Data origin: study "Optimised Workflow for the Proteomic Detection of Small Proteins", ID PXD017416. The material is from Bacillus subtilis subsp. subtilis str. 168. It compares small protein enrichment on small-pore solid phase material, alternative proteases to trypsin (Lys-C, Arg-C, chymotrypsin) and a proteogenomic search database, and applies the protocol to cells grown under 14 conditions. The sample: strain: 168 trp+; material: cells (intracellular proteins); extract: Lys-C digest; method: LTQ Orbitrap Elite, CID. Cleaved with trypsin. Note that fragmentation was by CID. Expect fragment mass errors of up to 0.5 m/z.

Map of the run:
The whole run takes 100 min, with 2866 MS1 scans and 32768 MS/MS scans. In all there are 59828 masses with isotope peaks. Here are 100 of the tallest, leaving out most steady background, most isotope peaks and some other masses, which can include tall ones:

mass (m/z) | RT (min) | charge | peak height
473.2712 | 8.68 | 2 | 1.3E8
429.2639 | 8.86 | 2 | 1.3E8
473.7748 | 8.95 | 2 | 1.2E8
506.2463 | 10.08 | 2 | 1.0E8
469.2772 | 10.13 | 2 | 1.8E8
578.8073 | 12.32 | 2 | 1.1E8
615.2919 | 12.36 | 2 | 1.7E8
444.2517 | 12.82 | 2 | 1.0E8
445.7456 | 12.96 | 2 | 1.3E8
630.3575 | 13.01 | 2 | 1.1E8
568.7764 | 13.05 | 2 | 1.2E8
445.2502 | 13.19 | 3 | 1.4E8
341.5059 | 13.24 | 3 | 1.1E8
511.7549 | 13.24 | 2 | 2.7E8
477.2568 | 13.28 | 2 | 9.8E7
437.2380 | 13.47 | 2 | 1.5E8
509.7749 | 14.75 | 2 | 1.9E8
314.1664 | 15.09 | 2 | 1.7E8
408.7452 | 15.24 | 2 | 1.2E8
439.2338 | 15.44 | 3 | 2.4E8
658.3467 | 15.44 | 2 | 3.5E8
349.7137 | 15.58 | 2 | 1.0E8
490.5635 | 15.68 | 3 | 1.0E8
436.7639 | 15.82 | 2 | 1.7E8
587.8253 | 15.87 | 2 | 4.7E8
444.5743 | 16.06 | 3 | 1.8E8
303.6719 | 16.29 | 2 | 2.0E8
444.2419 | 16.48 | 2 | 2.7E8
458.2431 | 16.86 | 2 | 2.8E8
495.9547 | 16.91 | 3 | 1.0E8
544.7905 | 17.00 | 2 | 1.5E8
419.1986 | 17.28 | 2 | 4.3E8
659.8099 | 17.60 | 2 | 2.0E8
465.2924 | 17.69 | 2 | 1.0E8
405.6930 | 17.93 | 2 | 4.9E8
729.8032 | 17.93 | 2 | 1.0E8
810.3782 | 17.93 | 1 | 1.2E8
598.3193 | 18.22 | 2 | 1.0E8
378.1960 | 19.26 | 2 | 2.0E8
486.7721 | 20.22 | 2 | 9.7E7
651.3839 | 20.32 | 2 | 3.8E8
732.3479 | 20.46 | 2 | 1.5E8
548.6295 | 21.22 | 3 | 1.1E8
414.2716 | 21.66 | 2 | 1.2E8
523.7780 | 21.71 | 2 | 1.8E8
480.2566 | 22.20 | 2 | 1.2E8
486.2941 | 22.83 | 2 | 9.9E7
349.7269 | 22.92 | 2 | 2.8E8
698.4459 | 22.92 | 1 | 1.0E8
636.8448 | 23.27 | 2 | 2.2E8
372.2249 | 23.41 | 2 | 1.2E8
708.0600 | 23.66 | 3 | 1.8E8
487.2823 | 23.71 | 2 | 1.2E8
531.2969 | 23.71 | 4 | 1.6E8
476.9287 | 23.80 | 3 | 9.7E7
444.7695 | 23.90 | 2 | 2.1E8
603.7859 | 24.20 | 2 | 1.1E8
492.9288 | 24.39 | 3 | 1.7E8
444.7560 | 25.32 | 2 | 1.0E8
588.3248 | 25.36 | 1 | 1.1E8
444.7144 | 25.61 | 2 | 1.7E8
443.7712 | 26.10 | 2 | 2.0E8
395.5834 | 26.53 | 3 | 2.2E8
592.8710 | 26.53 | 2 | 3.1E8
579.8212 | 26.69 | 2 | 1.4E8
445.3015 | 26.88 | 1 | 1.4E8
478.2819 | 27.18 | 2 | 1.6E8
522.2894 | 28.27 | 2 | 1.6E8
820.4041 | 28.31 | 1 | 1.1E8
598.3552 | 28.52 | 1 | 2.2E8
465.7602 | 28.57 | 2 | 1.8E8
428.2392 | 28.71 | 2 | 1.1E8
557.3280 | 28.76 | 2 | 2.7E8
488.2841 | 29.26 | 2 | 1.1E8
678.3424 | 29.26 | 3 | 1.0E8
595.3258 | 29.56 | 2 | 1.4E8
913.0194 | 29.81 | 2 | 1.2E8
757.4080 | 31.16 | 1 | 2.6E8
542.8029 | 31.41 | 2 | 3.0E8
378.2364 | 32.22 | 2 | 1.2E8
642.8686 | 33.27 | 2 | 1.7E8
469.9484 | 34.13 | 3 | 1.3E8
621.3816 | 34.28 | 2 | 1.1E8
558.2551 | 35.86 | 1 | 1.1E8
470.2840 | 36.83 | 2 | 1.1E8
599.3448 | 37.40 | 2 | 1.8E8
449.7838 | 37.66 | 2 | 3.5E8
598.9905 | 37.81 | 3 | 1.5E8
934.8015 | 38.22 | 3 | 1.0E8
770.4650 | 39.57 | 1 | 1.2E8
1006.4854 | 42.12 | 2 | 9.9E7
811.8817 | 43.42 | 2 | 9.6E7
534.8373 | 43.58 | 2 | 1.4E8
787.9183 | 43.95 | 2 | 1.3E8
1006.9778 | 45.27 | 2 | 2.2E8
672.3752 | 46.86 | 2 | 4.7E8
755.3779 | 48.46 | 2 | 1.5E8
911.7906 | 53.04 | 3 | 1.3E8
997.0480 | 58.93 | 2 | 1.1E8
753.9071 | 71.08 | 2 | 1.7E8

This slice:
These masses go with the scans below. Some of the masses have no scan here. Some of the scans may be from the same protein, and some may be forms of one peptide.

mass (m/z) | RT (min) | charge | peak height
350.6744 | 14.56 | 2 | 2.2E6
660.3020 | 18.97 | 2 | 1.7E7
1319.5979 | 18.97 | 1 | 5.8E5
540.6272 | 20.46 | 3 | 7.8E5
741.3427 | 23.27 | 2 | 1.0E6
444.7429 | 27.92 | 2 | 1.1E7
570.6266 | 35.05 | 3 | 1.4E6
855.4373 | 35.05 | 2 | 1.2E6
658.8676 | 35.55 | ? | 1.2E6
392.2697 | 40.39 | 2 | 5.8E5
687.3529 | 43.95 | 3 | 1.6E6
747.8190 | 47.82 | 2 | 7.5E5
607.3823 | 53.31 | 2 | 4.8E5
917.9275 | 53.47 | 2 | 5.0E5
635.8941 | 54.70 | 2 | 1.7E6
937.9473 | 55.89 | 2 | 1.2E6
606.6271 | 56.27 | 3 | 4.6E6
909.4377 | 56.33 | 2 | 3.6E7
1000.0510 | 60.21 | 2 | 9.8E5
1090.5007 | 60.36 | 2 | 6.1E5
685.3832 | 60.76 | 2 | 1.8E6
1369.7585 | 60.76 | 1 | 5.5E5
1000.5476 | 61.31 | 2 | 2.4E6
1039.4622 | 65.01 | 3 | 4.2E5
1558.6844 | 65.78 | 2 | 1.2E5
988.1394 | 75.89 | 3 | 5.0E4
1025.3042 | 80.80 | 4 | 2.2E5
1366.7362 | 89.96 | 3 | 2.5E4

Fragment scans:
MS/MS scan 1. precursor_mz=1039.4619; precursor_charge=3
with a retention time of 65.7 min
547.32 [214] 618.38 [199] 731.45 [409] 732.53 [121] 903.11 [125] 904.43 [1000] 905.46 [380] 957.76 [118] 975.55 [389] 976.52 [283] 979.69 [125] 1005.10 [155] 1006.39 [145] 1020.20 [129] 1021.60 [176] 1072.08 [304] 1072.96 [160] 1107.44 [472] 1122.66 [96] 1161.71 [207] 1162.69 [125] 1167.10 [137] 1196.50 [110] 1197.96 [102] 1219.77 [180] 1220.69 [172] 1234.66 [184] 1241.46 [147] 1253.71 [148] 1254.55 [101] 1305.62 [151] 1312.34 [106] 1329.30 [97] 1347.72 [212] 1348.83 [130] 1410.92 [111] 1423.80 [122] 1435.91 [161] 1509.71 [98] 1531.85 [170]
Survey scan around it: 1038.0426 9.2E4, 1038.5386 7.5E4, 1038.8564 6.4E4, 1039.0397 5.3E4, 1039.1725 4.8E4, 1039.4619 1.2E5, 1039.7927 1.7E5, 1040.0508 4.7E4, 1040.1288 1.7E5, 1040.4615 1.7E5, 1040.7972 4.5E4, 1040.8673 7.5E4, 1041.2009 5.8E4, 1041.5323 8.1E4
Peak annotations: 904.43 = y7; 975.55 = y8; 1161.71 = y9; 1423.80 = y11; 1509.71 = b15; 1107.44 = b21(2+); 1021.60 = b10-NH3; 905.46 = y7 isotope; 976.52 = y8 isotope; 1162.69 = y9 isotope
Best hit: ATDQSFSAETSEGVVLADFWAPWC(+57.02)GPC(+57.02)K (high)

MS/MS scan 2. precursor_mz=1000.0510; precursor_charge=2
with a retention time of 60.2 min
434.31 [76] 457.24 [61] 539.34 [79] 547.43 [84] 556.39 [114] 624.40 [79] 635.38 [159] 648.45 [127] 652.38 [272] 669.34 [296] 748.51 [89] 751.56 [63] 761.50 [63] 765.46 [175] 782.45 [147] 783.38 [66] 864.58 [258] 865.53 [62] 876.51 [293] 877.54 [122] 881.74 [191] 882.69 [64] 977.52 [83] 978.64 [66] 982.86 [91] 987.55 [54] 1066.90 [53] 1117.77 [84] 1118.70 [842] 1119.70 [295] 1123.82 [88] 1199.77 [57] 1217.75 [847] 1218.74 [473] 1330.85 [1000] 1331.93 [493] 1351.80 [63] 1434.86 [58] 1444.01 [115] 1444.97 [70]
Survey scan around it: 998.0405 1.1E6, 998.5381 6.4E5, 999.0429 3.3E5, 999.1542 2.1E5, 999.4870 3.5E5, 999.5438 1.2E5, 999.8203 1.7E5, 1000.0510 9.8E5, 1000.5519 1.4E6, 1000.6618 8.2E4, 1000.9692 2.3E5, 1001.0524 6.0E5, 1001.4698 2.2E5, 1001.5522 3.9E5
Peak annotations: 434.31 = y4; 547.43 = y5; 648.45 = y6; 761.50 = y7; 876.51 = y8; 1118.70 = y10; 1217.75 = y11; 1330.85 = y12; 1444.01 = y13; 556.39 = b5; 669.34 = b6; 782.45 = b7; 881.74 = b8; 1123.82 = b10; 1351.80 = b12; 987.55 = y9-H2O; 1199.77 = y11-H2O; 539.34 = b5-NH3; 652.38 = b6-NH3; 765.46 = b7-NH3; 864.58 = b8-NH3; 1434.86 = b13-H2O; 783.38 = b7 isotope; 865.53 = b8-NH3 isotope; 877.54 = y8 isotope; 882.69 = b8 isotope; 1119.70 = y10 isotope; 1218.74 = y11 isotope; 1331.93 = y12 isotope; 1444.97 = y13 isotope
Best hit: VIDNNIIVLEDLTLDTAK (very high)

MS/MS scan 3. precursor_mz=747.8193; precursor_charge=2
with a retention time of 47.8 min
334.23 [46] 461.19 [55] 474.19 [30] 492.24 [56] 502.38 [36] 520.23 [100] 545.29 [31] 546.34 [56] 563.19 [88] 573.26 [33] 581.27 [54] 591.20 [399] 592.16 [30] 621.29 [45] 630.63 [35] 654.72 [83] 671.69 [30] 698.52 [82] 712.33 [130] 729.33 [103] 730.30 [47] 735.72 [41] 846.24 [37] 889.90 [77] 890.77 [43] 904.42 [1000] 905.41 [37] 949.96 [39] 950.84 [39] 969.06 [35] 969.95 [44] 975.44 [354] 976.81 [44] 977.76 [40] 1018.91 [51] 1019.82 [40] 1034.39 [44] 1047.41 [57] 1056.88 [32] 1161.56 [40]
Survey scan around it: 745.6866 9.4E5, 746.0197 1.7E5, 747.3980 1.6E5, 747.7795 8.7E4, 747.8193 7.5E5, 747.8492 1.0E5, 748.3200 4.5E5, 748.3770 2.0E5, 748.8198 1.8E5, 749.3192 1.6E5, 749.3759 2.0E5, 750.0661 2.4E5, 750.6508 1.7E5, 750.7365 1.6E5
Compared with scan 1, the neutral mass is about 1621.74 Da lighter. Recurring here: scan 1's y7, y8 and y9.
Peak annotations: 461.19 = y4; 621.29 = y5; 904.42 = y7; 975.44 = y8; 1161.56 = y9; 581.27 = y9(2+); 654.72 = y10(2+); 712.33 = y11(2+); 334.23 = b3; 520.23 = b4; 591.20 = b5; 1034.39 = b8; 573.26 = b5-H2O; 492.24 = a4; 563.19 = a5; 592.16 = b5 isotope; 905.41 = y7 isotope
Best hit: ADFWAPWC(+57.02)GPC(+57.02)K (very high)

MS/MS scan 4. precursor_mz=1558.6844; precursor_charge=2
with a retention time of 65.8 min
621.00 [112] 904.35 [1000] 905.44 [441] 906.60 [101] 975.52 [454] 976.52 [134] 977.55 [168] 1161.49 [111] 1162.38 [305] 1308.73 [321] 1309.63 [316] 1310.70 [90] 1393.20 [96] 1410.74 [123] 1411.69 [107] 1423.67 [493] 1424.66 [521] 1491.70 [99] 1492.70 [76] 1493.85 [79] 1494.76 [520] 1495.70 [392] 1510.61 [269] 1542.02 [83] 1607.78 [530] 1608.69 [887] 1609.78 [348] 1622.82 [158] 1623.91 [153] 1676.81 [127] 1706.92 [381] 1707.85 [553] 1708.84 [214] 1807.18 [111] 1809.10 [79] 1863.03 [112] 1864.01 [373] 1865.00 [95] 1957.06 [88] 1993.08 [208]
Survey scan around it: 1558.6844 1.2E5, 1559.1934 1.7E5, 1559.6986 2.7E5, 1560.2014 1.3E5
Same neutral mass as scan 1, at another charge and at about the same time. The peaks in common include that scan's y7, y8, y9 and y11.
Peak annotations: 904.35 = y7; 975.52 = y8; 1161.49 = y9; 1308.73 = y10; 1423.67 = y11; 1494.76 = y12; 1607.78 = y13; 1706.92 = y14; 1863.03 = y16; 1410.74 = b14; 1622.82 = b16; 1809.10 = b18; 1491.70 = b15-H2O; 1676.81 = b17-NH3; 905.44 = y7 isotope; 976.52 = y8 isotope; 1309.63 = y10 isotope; 1411.69 = b14 isotope; 1424.66 = y11 isotope; 1495.70 = y12 isotope; 1623.91 = b16 isotope
Best hit: ATDQSFSAETSEGVVLADFWAPWC(+57.02)GPC(+57.02)K (high)

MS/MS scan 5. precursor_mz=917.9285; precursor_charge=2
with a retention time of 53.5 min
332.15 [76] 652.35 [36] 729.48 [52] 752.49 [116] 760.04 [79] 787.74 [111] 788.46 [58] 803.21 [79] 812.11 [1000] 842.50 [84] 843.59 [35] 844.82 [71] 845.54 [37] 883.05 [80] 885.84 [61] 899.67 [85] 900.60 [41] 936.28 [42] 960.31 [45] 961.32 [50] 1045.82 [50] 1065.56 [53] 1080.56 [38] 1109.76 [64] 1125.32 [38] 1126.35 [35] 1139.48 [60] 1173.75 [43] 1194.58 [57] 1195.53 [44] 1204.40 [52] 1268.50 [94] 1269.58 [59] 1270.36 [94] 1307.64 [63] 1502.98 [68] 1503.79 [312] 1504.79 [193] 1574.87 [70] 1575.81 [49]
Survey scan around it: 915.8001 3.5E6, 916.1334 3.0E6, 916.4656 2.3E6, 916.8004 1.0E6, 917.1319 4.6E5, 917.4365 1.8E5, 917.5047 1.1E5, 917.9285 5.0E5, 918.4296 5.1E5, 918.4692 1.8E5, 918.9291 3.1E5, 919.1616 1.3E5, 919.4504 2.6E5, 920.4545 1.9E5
Peak annotations: 1065.56 = y9; 1194.58 = y10; 1307.64 = y11; 1503.79 = y13; 1574.87 = y14; 332.15 = b3; 899.67 = b8; 752.49 = b7-H2O; 1109.76 = b10-H2O; 900.60 = b8 isotope; 1195.53 = y10 isotope; 1504.79 = y13 isotope; 1575.81 = y14 isotope
Best hit: M(+15.99)IAPVLEELDQ(+0.98)EMGDK (moderate)

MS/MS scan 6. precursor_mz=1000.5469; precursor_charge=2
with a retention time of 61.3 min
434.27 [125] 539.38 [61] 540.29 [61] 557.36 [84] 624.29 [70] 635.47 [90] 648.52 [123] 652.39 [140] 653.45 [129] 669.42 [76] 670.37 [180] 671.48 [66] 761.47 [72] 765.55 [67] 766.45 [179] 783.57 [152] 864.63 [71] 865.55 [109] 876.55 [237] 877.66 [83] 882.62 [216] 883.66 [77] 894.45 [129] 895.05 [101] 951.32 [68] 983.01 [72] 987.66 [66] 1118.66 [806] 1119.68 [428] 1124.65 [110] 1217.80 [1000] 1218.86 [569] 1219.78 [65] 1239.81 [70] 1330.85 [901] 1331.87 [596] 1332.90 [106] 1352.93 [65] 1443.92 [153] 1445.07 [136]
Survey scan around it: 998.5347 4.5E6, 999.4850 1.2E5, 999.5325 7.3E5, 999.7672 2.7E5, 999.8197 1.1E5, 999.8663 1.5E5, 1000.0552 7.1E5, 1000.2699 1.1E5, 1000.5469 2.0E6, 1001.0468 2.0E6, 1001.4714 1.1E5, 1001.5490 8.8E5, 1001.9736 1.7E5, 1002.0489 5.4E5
Relative to scan 2, this peptide measures about 0.99 Da heavier. Recurring here: scan 2's y4, y6, y7, y8, y10, y11, y12 and y13.
Peak annotations: 434.27 = y4; 648.52 = y6; 761.47 = y7; 876.55 = y8; 1118.66 = y10; 1217.80 = y11; 1330.85 = y12; 1443.92 = y13; 894.45 = y16(2+); 951.32 = y17(2+); 557.36 = b5; 670.37 = b6; 783.57 = b7; 882.62 = b8; 1124.65 = b10; 1239.81 = b11; 1352.93 = b12; 987.66 = y9-H2O; 539.38 = b5-H2O; 540.29 = b5-NH3; 652.39 = b6-H2O; 765.55 = b7-H2O; 766.45 = b7-NH3; 864.63 = b8-H2O; 865.55 = b8-NH3; 671.48 = b6 isotope; 877.66 = y8 isotope; 883.66 = b8 isotope; 1119.68 = y10 isotope; 1218.86 = y11 isotope; 1331.87 = y12 isotope; 1445.07 = y13 isotope
Best hit: VIDN(+0.98)NIIVLEDLTLDTAK (low) / VIDNN(+0.98)IIVLEDLTLDTAK (low)
The doubt is over which residue is modified.

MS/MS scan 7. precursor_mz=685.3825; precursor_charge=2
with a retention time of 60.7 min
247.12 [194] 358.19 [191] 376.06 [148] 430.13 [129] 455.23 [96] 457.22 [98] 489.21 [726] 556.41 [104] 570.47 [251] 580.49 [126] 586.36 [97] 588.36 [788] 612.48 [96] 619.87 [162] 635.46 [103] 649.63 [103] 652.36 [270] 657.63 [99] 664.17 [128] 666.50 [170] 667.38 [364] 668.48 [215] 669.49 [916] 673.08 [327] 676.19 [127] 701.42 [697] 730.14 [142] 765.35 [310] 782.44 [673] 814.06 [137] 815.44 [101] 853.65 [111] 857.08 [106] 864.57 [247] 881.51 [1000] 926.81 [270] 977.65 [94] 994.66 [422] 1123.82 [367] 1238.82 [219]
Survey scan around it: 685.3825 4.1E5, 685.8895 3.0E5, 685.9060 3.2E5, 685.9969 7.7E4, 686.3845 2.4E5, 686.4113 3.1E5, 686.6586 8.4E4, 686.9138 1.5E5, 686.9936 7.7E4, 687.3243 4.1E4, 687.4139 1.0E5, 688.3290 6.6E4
Against scan 2, the neutral mass is about 629.34 Da lighter. Shared peaks include scan 2's b5, b6, b7, b8 and b10. Shifted by that mass: scan 2's y8 to 247.12 (y2 here), y10 to 489.21 (y4 here), y11 to 588.36 (y5 here), y12 to 701.42 (y6 here).
Peak annotations: 247.12 = y2; 376.06 = y3; 489.21 = y4; 588.36 = y5; 701.42 = y6; 556.41 = b5; 669.49 = b6; 782.44 = b7; 881.51 = b8; 994.66 = b9; 1123.82 = b10; 1238.82 = b11; 358.19 = y3-H2O; 652.36 = b6-NH3; 765.35 = b7-NH3; 864.57 = b8-NH3; 977.65 = b9-NH3; 676.19 = precursor-H2O(2+)
Best hit: VIDNNIIVLEDL (very high)

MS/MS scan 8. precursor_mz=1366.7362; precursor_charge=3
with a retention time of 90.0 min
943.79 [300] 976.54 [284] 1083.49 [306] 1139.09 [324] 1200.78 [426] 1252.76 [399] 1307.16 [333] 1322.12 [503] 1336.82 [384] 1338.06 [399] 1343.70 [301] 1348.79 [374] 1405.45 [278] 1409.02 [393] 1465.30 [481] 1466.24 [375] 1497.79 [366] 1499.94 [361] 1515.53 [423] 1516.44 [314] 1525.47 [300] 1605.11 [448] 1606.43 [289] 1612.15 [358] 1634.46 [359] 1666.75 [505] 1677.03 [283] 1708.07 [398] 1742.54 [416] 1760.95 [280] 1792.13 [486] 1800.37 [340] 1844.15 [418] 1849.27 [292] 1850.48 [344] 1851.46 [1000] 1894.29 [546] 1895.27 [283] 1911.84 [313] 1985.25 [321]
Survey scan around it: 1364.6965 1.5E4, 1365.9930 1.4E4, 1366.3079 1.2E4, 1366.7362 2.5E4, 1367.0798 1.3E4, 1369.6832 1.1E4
Peak annotations: 976.54 = y18(2+); 1515.53 = y29(2+); 1708.07 = y33(2+); 1139.09 = y33(3+); 1851.46 = y36(2+); 1666.75 = b17; 1606.43 = y31-H2O(2+)
Best hit: ALIVTADANEAVALSARNIPGVTVVEAN(+0.98)GIN(+0.98)VLDVVNHEK (very low) / ALIVTADANEAVALSARNIPGVTVVEAN(+0.98)GINVLDVVN(+0.98)HEK (very low) / ALIVTADAN(+0.98)EAVALSARNIPGVTVVEAN(+0.98)GINVLDVVNHEK (very low) / ALIVTADANEAVALSARN(+0.98)IPGVTVVEAN(+0.98)GINVLDVVNHEK (very low)
The doubt is over which residue is modified.

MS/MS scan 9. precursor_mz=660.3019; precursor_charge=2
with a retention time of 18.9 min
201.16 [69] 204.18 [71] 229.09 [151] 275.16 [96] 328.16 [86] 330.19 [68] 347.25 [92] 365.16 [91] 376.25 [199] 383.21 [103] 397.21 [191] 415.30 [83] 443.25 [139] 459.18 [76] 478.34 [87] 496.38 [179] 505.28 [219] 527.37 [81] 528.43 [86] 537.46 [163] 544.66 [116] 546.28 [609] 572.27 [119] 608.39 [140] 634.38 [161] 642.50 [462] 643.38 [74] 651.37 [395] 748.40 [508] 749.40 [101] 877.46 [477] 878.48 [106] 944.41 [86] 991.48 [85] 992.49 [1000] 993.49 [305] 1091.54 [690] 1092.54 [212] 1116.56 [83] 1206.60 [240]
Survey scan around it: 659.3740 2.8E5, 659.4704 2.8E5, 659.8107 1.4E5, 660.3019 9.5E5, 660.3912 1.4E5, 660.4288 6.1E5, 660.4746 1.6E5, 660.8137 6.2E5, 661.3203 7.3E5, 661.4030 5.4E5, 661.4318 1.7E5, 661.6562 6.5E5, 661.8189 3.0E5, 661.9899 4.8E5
Peak annotations: 204.18 = y2; 275.16 = y3; 376.25 = y4; 505.28 = y5; 634.38 = y6; 748.40 = y7; 877.46 = y8; 992.49 = y9; 1091.54 = y10; 546.28 = y10(2+); 1206.60 = y11; 229.09 = b2; 328.16 = b3; 443.25 = b4; 572.27 = b5; 944.41 = b8; 1116.56 = b10; 537.46 = y10-H2O(2+); 201.16 = a2; 415.30 = a4; 651.37 = precursor-H2O(2+); 749.40 = y7 isotope; 878.48 = y8 isotope; 993.49 = y9 isotope; 1092.54 = y10 isotope
Best hit: IDVDENQ(+0.98)ETAGK (high) / IDVDEN(+0.98)QETAGK (very low)
The doubt is over which residue is modified.

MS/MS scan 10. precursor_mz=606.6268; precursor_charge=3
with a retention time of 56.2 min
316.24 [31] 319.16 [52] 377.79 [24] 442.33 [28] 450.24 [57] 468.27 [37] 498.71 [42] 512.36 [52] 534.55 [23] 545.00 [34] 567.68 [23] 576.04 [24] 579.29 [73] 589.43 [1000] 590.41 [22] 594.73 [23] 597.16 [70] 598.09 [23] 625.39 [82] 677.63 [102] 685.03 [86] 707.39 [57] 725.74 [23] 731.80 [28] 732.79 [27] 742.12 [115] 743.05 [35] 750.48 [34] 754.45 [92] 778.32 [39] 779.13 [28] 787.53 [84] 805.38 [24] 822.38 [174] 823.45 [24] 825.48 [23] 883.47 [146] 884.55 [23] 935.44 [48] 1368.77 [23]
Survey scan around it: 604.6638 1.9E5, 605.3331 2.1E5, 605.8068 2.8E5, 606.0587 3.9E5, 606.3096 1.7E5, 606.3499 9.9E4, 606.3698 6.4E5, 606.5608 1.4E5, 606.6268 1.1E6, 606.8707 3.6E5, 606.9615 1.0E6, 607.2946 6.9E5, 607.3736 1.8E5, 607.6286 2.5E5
Peak annotations: 319.16 = y3; 450.24 = y4; 579.29 = y5; 707.39 = y6; 822.38 = y7; 935.44 = y8; 468.27 = y8(2+); 787.53 = y14(2+); 316.24 = b3; 512.36 = b5; 625.39 = b6; 754.45 = b7; 883.47 = b8; 442.33 = b8(2+); 498.71 = b9(2+); 1368.77 = b12; 685.03 = b12(2+); 750.48 = b13(2+); 805.38 = y7-NH3; 823.45 = y7 isotope; 884.55 = b8 isotope
Best hit: MIAPVLEELDQEMGDK (very high)

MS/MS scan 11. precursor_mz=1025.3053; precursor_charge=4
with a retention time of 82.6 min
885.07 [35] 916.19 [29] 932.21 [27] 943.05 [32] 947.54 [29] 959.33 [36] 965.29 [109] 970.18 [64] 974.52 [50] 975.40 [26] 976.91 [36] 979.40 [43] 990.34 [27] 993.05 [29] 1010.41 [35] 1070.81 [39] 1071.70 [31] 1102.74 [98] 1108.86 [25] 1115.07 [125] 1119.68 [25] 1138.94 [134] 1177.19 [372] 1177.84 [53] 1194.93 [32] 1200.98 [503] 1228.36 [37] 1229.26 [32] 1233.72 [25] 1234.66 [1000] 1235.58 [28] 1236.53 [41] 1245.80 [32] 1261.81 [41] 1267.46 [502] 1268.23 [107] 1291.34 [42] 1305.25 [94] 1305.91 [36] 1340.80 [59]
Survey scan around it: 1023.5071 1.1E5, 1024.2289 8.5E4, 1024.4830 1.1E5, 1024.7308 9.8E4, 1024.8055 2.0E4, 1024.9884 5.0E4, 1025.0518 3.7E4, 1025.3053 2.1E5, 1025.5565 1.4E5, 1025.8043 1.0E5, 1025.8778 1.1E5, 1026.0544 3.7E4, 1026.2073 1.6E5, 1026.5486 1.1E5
Peak annotations: 1102.74 = y21(2+); 1115.07 = y32(3+); 1138.94 = y33(3+); 1177.19 = y34(3+); 1200.98 = y35(3+); 1234.66 = y36(3+); 1267.46 = y37(3+); 1305.25 = y38(3+)
Best hit: ALIVTADANEAVALSARNIPGVTVVEAN(+0.98)GINVLDVVNHEK selected as M+1 (low) / ALIVTADANEAVALSARNIPGVTVVEANGINVLDVVN(+0.98)HEK selected as M+1 (very low)

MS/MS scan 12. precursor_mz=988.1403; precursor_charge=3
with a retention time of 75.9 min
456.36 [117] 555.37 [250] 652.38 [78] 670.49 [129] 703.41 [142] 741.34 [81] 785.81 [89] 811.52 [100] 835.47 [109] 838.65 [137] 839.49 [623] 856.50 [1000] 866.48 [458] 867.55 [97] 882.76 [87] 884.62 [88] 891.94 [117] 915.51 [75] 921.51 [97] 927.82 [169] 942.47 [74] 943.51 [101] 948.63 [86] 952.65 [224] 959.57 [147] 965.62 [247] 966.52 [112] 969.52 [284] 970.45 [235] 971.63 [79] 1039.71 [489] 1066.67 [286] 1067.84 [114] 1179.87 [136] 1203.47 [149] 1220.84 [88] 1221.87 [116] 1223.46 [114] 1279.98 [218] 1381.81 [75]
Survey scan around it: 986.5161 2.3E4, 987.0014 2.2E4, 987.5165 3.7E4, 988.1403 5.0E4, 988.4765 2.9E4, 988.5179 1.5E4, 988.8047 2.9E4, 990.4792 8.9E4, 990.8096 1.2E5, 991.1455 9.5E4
Peak annotations: 703.41 = y6; 866.48 = y7; 965.62 = y8; 1066.67 = y9; 1179.87 = y10; 1039.71 = y18(2+); 884.62 = b8; 785.81 = b14(2+); 835.47 = b15(2+); 891.94 = b16(2+); 1223.46 = b22(2+); 1279.98 = b23(2+); 915.51 = y16-H2O(2+); 856.50 = a8; 948.63 = b17(2+) or y8-NH3; 966.52 = y8 isotope; 1067.84 = y9 isotope
Best hit: FNFSDDSAETNVNEVLITVYDALQEK selected as M+1 (high)

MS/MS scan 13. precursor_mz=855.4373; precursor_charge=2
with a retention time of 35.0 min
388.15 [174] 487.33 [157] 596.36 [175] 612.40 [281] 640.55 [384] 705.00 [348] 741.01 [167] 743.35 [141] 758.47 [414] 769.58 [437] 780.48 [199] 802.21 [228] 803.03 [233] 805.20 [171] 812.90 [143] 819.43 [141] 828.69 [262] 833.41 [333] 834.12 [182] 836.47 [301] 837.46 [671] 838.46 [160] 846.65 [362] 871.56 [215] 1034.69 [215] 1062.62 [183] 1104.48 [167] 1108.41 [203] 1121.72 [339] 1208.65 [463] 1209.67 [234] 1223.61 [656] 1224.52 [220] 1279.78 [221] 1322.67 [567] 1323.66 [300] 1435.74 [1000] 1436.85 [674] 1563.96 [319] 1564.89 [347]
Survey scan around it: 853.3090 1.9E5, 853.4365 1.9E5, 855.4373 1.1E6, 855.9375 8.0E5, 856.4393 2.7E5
Peak annotations: 388.15 = y3; 487.33 = y4; 758.47 = y6; 871.56 = y7; 1034.69 = y8; 1121.72 = y9; 1208.65 = y10; 1279.78 = y11; 640.55 = y11(2+); 705.00 = y12(2+); 769.58 = y13(2+); 805.20 = y14(2+); 1223.61 = b11; 612.40 = b11(2+); 1322.67 = b12; 1435.74 = b13; 1563.96 = b14; 846.65 = precursor-H2O(2+); 1209.67 = y10 isotope; 1224.52 = b11 isotope; 1323.66 = b12 isotope; 1436.85 = b13 isotope; 1564.89 = b14 isotope
Best hit: TAEEASSYIRDVIQK (very high)

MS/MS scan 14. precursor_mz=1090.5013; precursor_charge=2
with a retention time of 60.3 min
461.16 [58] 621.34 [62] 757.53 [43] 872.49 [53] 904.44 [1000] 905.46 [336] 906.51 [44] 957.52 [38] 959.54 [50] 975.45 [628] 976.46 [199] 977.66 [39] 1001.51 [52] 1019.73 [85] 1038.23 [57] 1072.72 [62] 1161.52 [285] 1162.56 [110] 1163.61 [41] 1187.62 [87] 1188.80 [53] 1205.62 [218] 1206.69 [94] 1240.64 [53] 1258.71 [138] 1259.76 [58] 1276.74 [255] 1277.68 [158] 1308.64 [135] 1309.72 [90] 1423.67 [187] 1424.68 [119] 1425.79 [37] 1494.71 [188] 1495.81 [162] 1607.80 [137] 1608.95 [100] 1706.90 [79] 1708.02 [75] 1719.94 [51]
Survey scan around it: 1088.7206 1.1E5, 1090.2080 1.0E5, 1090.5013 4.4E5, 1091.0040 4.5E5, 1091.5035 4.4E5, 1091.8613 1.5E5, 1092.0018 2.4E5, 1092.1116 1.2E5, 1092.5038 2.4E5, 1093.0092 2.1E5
Compared with scan 3, the neutral mass is about 685.36 Da heavier. The peaks in common include scan 3's y4, y5, y7, y8 and y9. Moved by the same mass: that scan's b3 to 1019.73 (b10 here), b4 to 1205.62 (b11 here), b5 to 1276.74 (b12 here), b8 to 1719.94 (b15 here).
Peak annotations: 461.16 = y4; 621.34 = y5; 904.44 = y7; 975.45 = y8; 1161.52 = y9; 1308.64 = y10; 1423.67 = y11; 1494.71 = y12; 1607.80 = y13; 1706.90 = y14; 757.53 = b8; 872.49 = b9; 1019.73 = b10; 1205.62 = b11; 1276.74 = b12; 1719.94 = b15; 957.52 = y8-H2O; 1001.51 = b10-H2O; 1187.62 = b11-H2O; 1258.71 = b12-H2O; 905.46 = y7 isotope; 976.46 = y8 isotope; 1162.56 = y9 isotope; 1188.80 = b11-H2O isotope; 1206.69 = b11 isotope; 1259.76 = b12-H2O isotope; 1277.68 = b12 isotope; 1309.72 = y10 isotope; 1424.68 = y11 isotope; 1495.81 = y12 isotope; 1608.95 = y13 isotope; 1708.02 = y14 isotope
Best hit: TSEGVVLADFWAPWC(+57.02)GPC(+57.02)K (very high)

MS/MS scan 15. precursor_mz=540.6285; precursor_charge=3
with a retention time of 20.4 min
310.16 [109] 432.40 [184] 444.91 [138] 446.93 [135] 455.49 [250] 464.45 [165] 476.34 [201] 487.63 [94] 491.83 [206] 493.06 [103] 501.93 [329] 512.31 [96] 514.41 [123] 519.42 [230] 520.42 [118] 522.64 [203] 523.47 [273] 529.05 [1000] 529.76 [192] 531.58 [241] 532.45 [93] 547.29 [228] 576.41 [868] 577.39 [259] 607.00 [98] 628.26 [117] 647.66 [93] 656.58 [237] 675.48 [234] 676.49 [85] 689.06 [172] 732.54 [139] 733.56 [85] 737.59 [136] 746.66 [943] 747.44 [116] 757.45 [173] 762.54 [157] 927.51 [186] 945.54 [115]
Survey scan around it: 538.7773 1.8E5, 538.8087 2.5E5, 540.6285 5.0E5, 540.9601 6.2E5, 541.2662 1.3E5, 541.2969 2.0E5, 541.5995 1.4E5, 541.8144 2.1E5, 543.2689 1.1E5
Peak annotations: 519.42 = y4; 576.41 = y5; 675.48 = y6; 762.54 = y7; 432.40 = y8(2+); 746.66 = y14(2+); 757.45 = b7; 945.54 = b9; 512.31 = b5-NH3; 927.51 = b9-H2O; 464.45 = b9-H2O(2+); 689.06 = y13(2+) or b13(2+); 737.59 = b14(2+) or y14-H2O(2+); 577.39 = y5 isotope; 676.49 = y6 isotope
Best hit: KDGEVVETSVGFKPK (very high)

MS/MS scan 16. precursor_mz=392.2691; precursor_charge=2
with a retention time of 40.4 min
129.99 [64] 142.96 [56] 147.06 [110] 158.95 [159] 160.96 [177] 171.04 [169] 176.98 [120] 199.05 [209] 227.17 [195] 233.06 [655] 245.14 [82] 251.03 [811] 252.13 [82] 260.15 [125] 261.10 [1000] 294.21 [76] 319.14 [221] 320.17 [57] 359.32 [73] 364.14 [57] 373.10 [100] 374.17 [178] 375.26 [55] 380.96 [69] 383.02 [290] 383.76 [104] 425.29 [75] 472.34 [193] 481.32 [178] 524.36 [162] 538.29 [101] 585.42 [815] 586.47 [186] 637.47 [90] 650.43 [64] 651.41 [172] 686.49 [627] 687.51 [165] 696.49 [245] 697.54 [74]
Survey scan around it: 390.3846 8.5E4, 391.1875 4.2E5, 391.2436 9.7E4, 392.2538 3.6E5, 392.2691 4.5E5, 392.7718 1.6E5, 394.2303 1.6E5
Peak annotations: 147.06 = y1; 260.15 = y2; 359.32 = y3; 472.34 = y4; 585.42 = y5; 686.49 = y6; 199.05 = b2; 425.29 = b4; 524.36 = b5; 637.47 = b6; 129.99 = y1-NH3; 294.21 = b3-H2O; 171.04 = a2; 586.47 = y5 isotope; 687.51 = y6 isotope
Best hit: PTLLVLK (very high)

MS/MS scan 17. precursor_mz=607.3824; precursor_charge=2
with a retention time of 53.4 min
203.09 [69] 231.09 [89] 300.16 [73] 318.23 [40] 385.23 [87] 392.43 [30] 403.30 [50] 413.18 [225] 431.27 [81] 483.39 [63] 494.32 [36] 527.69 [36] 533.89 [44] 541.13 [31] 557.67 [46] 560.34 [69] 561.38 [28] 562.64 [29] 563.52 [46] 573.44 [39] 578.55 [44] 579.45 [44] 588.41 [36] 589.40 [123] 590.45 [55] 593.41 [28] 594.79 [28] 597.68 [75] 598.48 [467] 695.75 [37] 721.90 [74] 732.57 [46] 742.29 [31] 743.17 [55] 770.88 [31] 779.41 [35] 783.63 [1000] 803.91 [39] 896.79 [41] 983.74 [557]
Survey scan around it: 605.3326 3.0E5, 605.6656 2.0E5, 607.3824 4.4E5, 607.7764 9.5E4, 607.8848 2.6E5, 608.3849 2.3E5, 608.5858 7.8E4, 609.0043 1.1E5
Peak annotations: 783.63 = y7; 392.43 = y7(2+); 896.79 = y8; 983.74 = y9; 231.09 = b2; 318.23 = b3; 431.27 = b4; 300.16 = b3-H2O; 413.18 = b4-H2O; 403.30 = a4; 598.48 = precursor-H2O(2+)
Best hit: VMSIPTLLVLK (very high)

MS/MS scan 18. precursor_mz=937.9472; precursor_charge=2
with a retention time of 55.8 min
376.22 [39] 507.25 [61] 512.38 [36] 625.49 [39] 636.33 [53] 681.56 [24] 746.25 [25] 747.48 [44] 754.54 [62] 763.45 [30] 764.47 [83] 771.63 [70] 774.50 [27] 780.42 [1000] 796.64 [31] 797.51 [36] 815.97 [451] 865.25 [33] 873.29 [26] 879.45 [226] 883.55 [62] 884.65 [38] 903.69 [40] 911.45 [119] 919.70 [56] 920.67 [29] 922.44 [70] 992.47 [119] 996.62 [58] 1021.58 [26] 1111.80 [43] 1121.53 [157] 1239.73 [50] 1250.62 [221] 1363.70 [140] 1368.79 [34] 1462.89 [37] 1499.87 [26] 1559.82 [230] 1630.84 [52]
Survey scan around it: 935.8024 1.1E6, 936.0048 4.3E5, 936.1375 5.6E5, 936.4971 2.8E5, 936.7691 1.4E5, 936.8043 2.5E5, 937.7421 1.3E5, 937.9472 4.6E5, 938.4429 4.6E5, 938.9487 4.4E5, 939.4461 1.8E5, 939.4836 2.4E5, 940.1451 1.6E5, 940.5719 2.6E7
Against scan 10, the neutral mass is about 57.02 Da heavier. Recurring here: that scan's b5, b6, b7, b8 and b12. Shifted by that mass: that scan's y3 to 376.22, y4 to 507.25, y5 to 636.33, y6 to 764.47, y7 to 879.45.
Peak annotations: 376.22 = y3; 507.25 = y4; 636.33 = y5; 764.47 = y6; 879.45 = y7; 992.47 = y8; 1121.53 = y9; 1250.62 = y10; 1363.70 = y11; 1462.89 = y12; 1559.82 = y13; 780.42 = y13(2+); 1630.84 = y14; 815.97 = y14(2+); 512.38 = b5; 625.49 = b6; 754.54 = b7; 883.55 = b8; 996.62 = b9; 1111.80 = b10; 1239.73 = b11; 1368.79 = b12; 1499.87 = b13; 747.48 = y6-NH3; 771.63 = y13-H2O(2+); 884.65 = b8 isotope
Best hit: MIAPVLEELDQEMGD(+57.02)K (low) / MIAPVLEELDQEMGDK(+57.02) (very low)
The doubt is over which residue is modified.

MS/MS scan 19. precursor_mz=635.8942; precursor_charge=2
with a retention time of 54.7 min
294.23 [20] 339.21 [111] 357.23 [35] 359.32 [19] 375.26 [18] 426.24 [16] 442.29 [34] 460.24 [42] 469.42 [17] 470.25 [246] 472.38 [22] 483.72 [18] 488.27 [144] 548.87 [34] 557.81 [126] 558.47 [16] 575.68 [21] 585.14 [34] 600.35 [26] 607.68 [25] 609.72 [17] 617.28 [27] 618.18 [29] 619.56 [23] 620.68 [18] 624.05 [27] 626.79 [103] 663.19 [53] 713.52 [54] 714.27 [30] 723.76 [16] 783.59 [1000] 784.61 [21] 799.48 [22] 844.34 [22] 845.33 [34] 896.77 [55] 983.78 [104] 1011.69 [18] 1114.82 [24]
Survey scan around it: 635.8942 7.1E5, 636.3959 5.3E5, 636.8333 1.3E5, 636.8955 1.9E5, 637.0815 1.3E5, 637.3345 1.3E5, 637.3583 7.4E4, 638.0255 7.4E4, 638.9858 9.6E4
Compared with scan 17, the neutral mass is about 57.02 Da heavier. Recurring here: scan 17's y7, y8 and y9. Moved by the same mass: that scan's b3 to 375.26 (b4 here), b4 to 488.27 (b5 here).
Peak annotations: 359.32 = y3; 472.38 = y4; 783.59 = y7; 896.77 = y8; 983.78 = y9; 1114.82 = y10; 557.81 = y10(2+); 607.68 = y11(2+); 375.26 = b4; 488.27 = b5; 799.48 = b8; 1011.69 = b10; 357.23 = b4-H2O; 470.25 = b5-H2O; 460.24 = a5; 626.79 = precursor-H2O(2+); 784.61 = y7 isotope
Best hit: GVMSIPTLLVLK (very high)

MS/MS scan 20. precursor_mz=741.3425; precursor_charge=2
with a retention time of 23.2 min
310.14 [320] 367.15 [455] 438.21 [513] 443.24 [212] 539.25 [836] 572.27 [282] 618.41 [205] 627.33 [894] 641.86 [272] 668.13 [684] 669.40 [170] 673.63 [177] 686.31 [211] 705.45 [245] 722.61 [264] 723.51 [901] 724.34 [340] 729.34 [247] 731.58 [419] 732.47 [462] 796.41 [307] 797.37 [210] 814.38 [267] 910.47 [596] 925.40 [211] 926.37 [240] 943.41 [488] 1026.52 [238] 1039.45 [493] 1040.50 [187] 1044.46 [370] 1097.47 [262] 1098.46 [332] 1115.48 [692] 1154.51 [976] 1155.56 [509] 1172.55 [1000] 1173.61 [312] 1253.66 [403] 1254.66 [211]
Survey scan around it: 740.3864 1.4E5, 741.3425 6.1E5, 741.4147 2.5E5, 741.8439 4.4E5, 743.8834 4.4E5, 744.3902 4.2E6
Compared with scan 9, the neutral mass is about 162.08 Da heavier. Recurring here: scan 9's b4 and b5. Moved by the same mass: scan 9's y6 to 796.41 (y7 here), y7 to 910.47 (y8 here), y8 to 1039.45 (y9 here), y9 to 1154.51 (y10 here), y10 to 1253.66 (y11 here).
Peak annotations: 310.14 = y2; 367.15 = y3; 438.21 = y4; 539.25 = y5; 796.41 = y7; 910.47 = y8; 1039.45 = y9; 1154.51 = y10; 1253.66 = y11; 627.33 = y11(2+); 443.24 = b4; 572.27 = b5; 686.31 = b6; 814.38 = b7; 943.41 = b8; 1044.46 = b9; 1115.48 = b10; 1172.55 = b11; 618.41 = y11-H2O(2+); 925.40 = b8-H2O; 926.37 = b8-NH3; 1026.52 = b9-H2O; 1097.47 = b10-H2O; 1098.46 = b10-NH3; 732.47 = precursor-H2O(2+); 1040.50 = y9 isotope; 1155.56 = y10 isotope; 1173.61 = b11 isotope; 1254.66 = y11 isotope
Best hit: IDVDENQETAGKY (very high)

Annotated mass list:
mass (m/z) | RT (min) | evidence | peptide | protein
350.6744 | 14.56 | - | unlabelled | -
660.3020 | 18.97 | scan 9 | IDVDENQ(+0.98)ETAGK (site uncertain) | trxA
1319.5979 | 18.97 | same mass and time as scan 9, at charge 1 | IDVDENQ(+0.98)ETAGK (site uncertain) | trxA
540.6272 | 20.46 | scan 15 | KDGEVVETSVGFKPK | trxA
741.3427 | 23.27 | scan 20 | IDVDENQETAGKY | trxA
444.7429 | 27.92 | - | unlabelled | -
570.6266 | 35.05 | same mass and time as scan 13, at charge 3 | TAEEASSYIRDVIQK | lutB
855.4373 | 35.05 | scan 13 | TAEEASSYIRDVIQK | lutB
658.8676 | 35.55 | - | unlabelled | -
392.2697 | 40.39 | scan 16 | PTLLVLK | trxA
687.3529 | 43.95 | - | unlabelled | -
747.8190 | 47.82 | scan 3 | ADFWAPWC(+57.02)GPC(+57.02)K | trxA
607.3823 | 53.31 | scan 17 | VMSIPTLLVLK | trxA
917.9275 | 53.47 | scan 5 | M(+15.99)IAPVLEELDQ(+0.98)EMGDK (uncertain) | trxA, if the peptide is right
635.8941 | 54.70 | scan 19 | GVMSIPTLLVLK | trxA
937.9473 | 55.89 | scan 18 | MIAPVLEELDQEMGD(+57.02)K (uncertain) | trxA, if the peptide is right
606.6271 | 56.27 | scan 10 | MIAPVLEELDQEMGDK | trxA
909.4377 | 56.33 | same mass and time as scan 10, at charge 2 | MIAPVLEELDQEMGDK | trxA
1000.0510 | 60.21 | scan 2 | VIDNNIIVLEDLTLDTAK | rplD
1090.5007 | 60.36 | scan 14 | TSEGVVLADFWAPWC(+57.02)GPC(+57.02)K | trxA
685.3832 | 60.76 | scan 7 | VIDNNIIVLEDL | rplD
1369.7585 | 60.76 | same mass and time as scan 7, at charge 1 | VIDNNIIVLEDL | rplD
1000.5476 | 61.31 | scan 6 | VIDN(+0.98)NIIVLEDLTLDTAK (site uncertain) | rplD
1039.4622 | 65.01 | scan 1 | ATDQSFSAETSEGVVLADFWAPWC(+57.02)GPC(+57.02)K | trxA
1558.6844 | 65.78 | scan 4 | ATDQSFSAETSEGVVLADFWAPWC(+57.02)GPC(+57.02)K | trxA
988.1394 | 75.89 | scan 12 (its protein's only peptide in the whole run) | FNFSDDSAETNVNEVLITVYDALQEK selected as M+1 | yrzL (rests on one peptide)
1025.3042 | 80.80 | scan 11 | ALIVTADANEAVALSARNIPGVTVVEAN(+0.98)GINVLDVVNHEK selected as M+1 (uncertain) | rplD, if the peptide is right
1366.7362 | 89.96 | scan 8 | ALIVTADANEAVALSARNIPGVTVVEAN(+0.98)GIN(+0.98)VLDVVNHEK (only a guess) | rplD, if the peptide is right

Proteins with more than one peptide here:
- Scans 1, 3, 4, 9, 10, 14, 15, 16, 17, 19 and 20: 10 peptides of Thioredoxin (trxA, P14949). These scans cover residues 6-49 and 55-93 of its 104 residues. Scans 5 and 18 may belong here too.
- Scans 2, 6 and 7: 2 peptides of Large ribosomal subunit protein uL4 (rplD, P42921). These scans cover residues 118-135 of its 207 residues. Scans 8 and 11 may belong here too.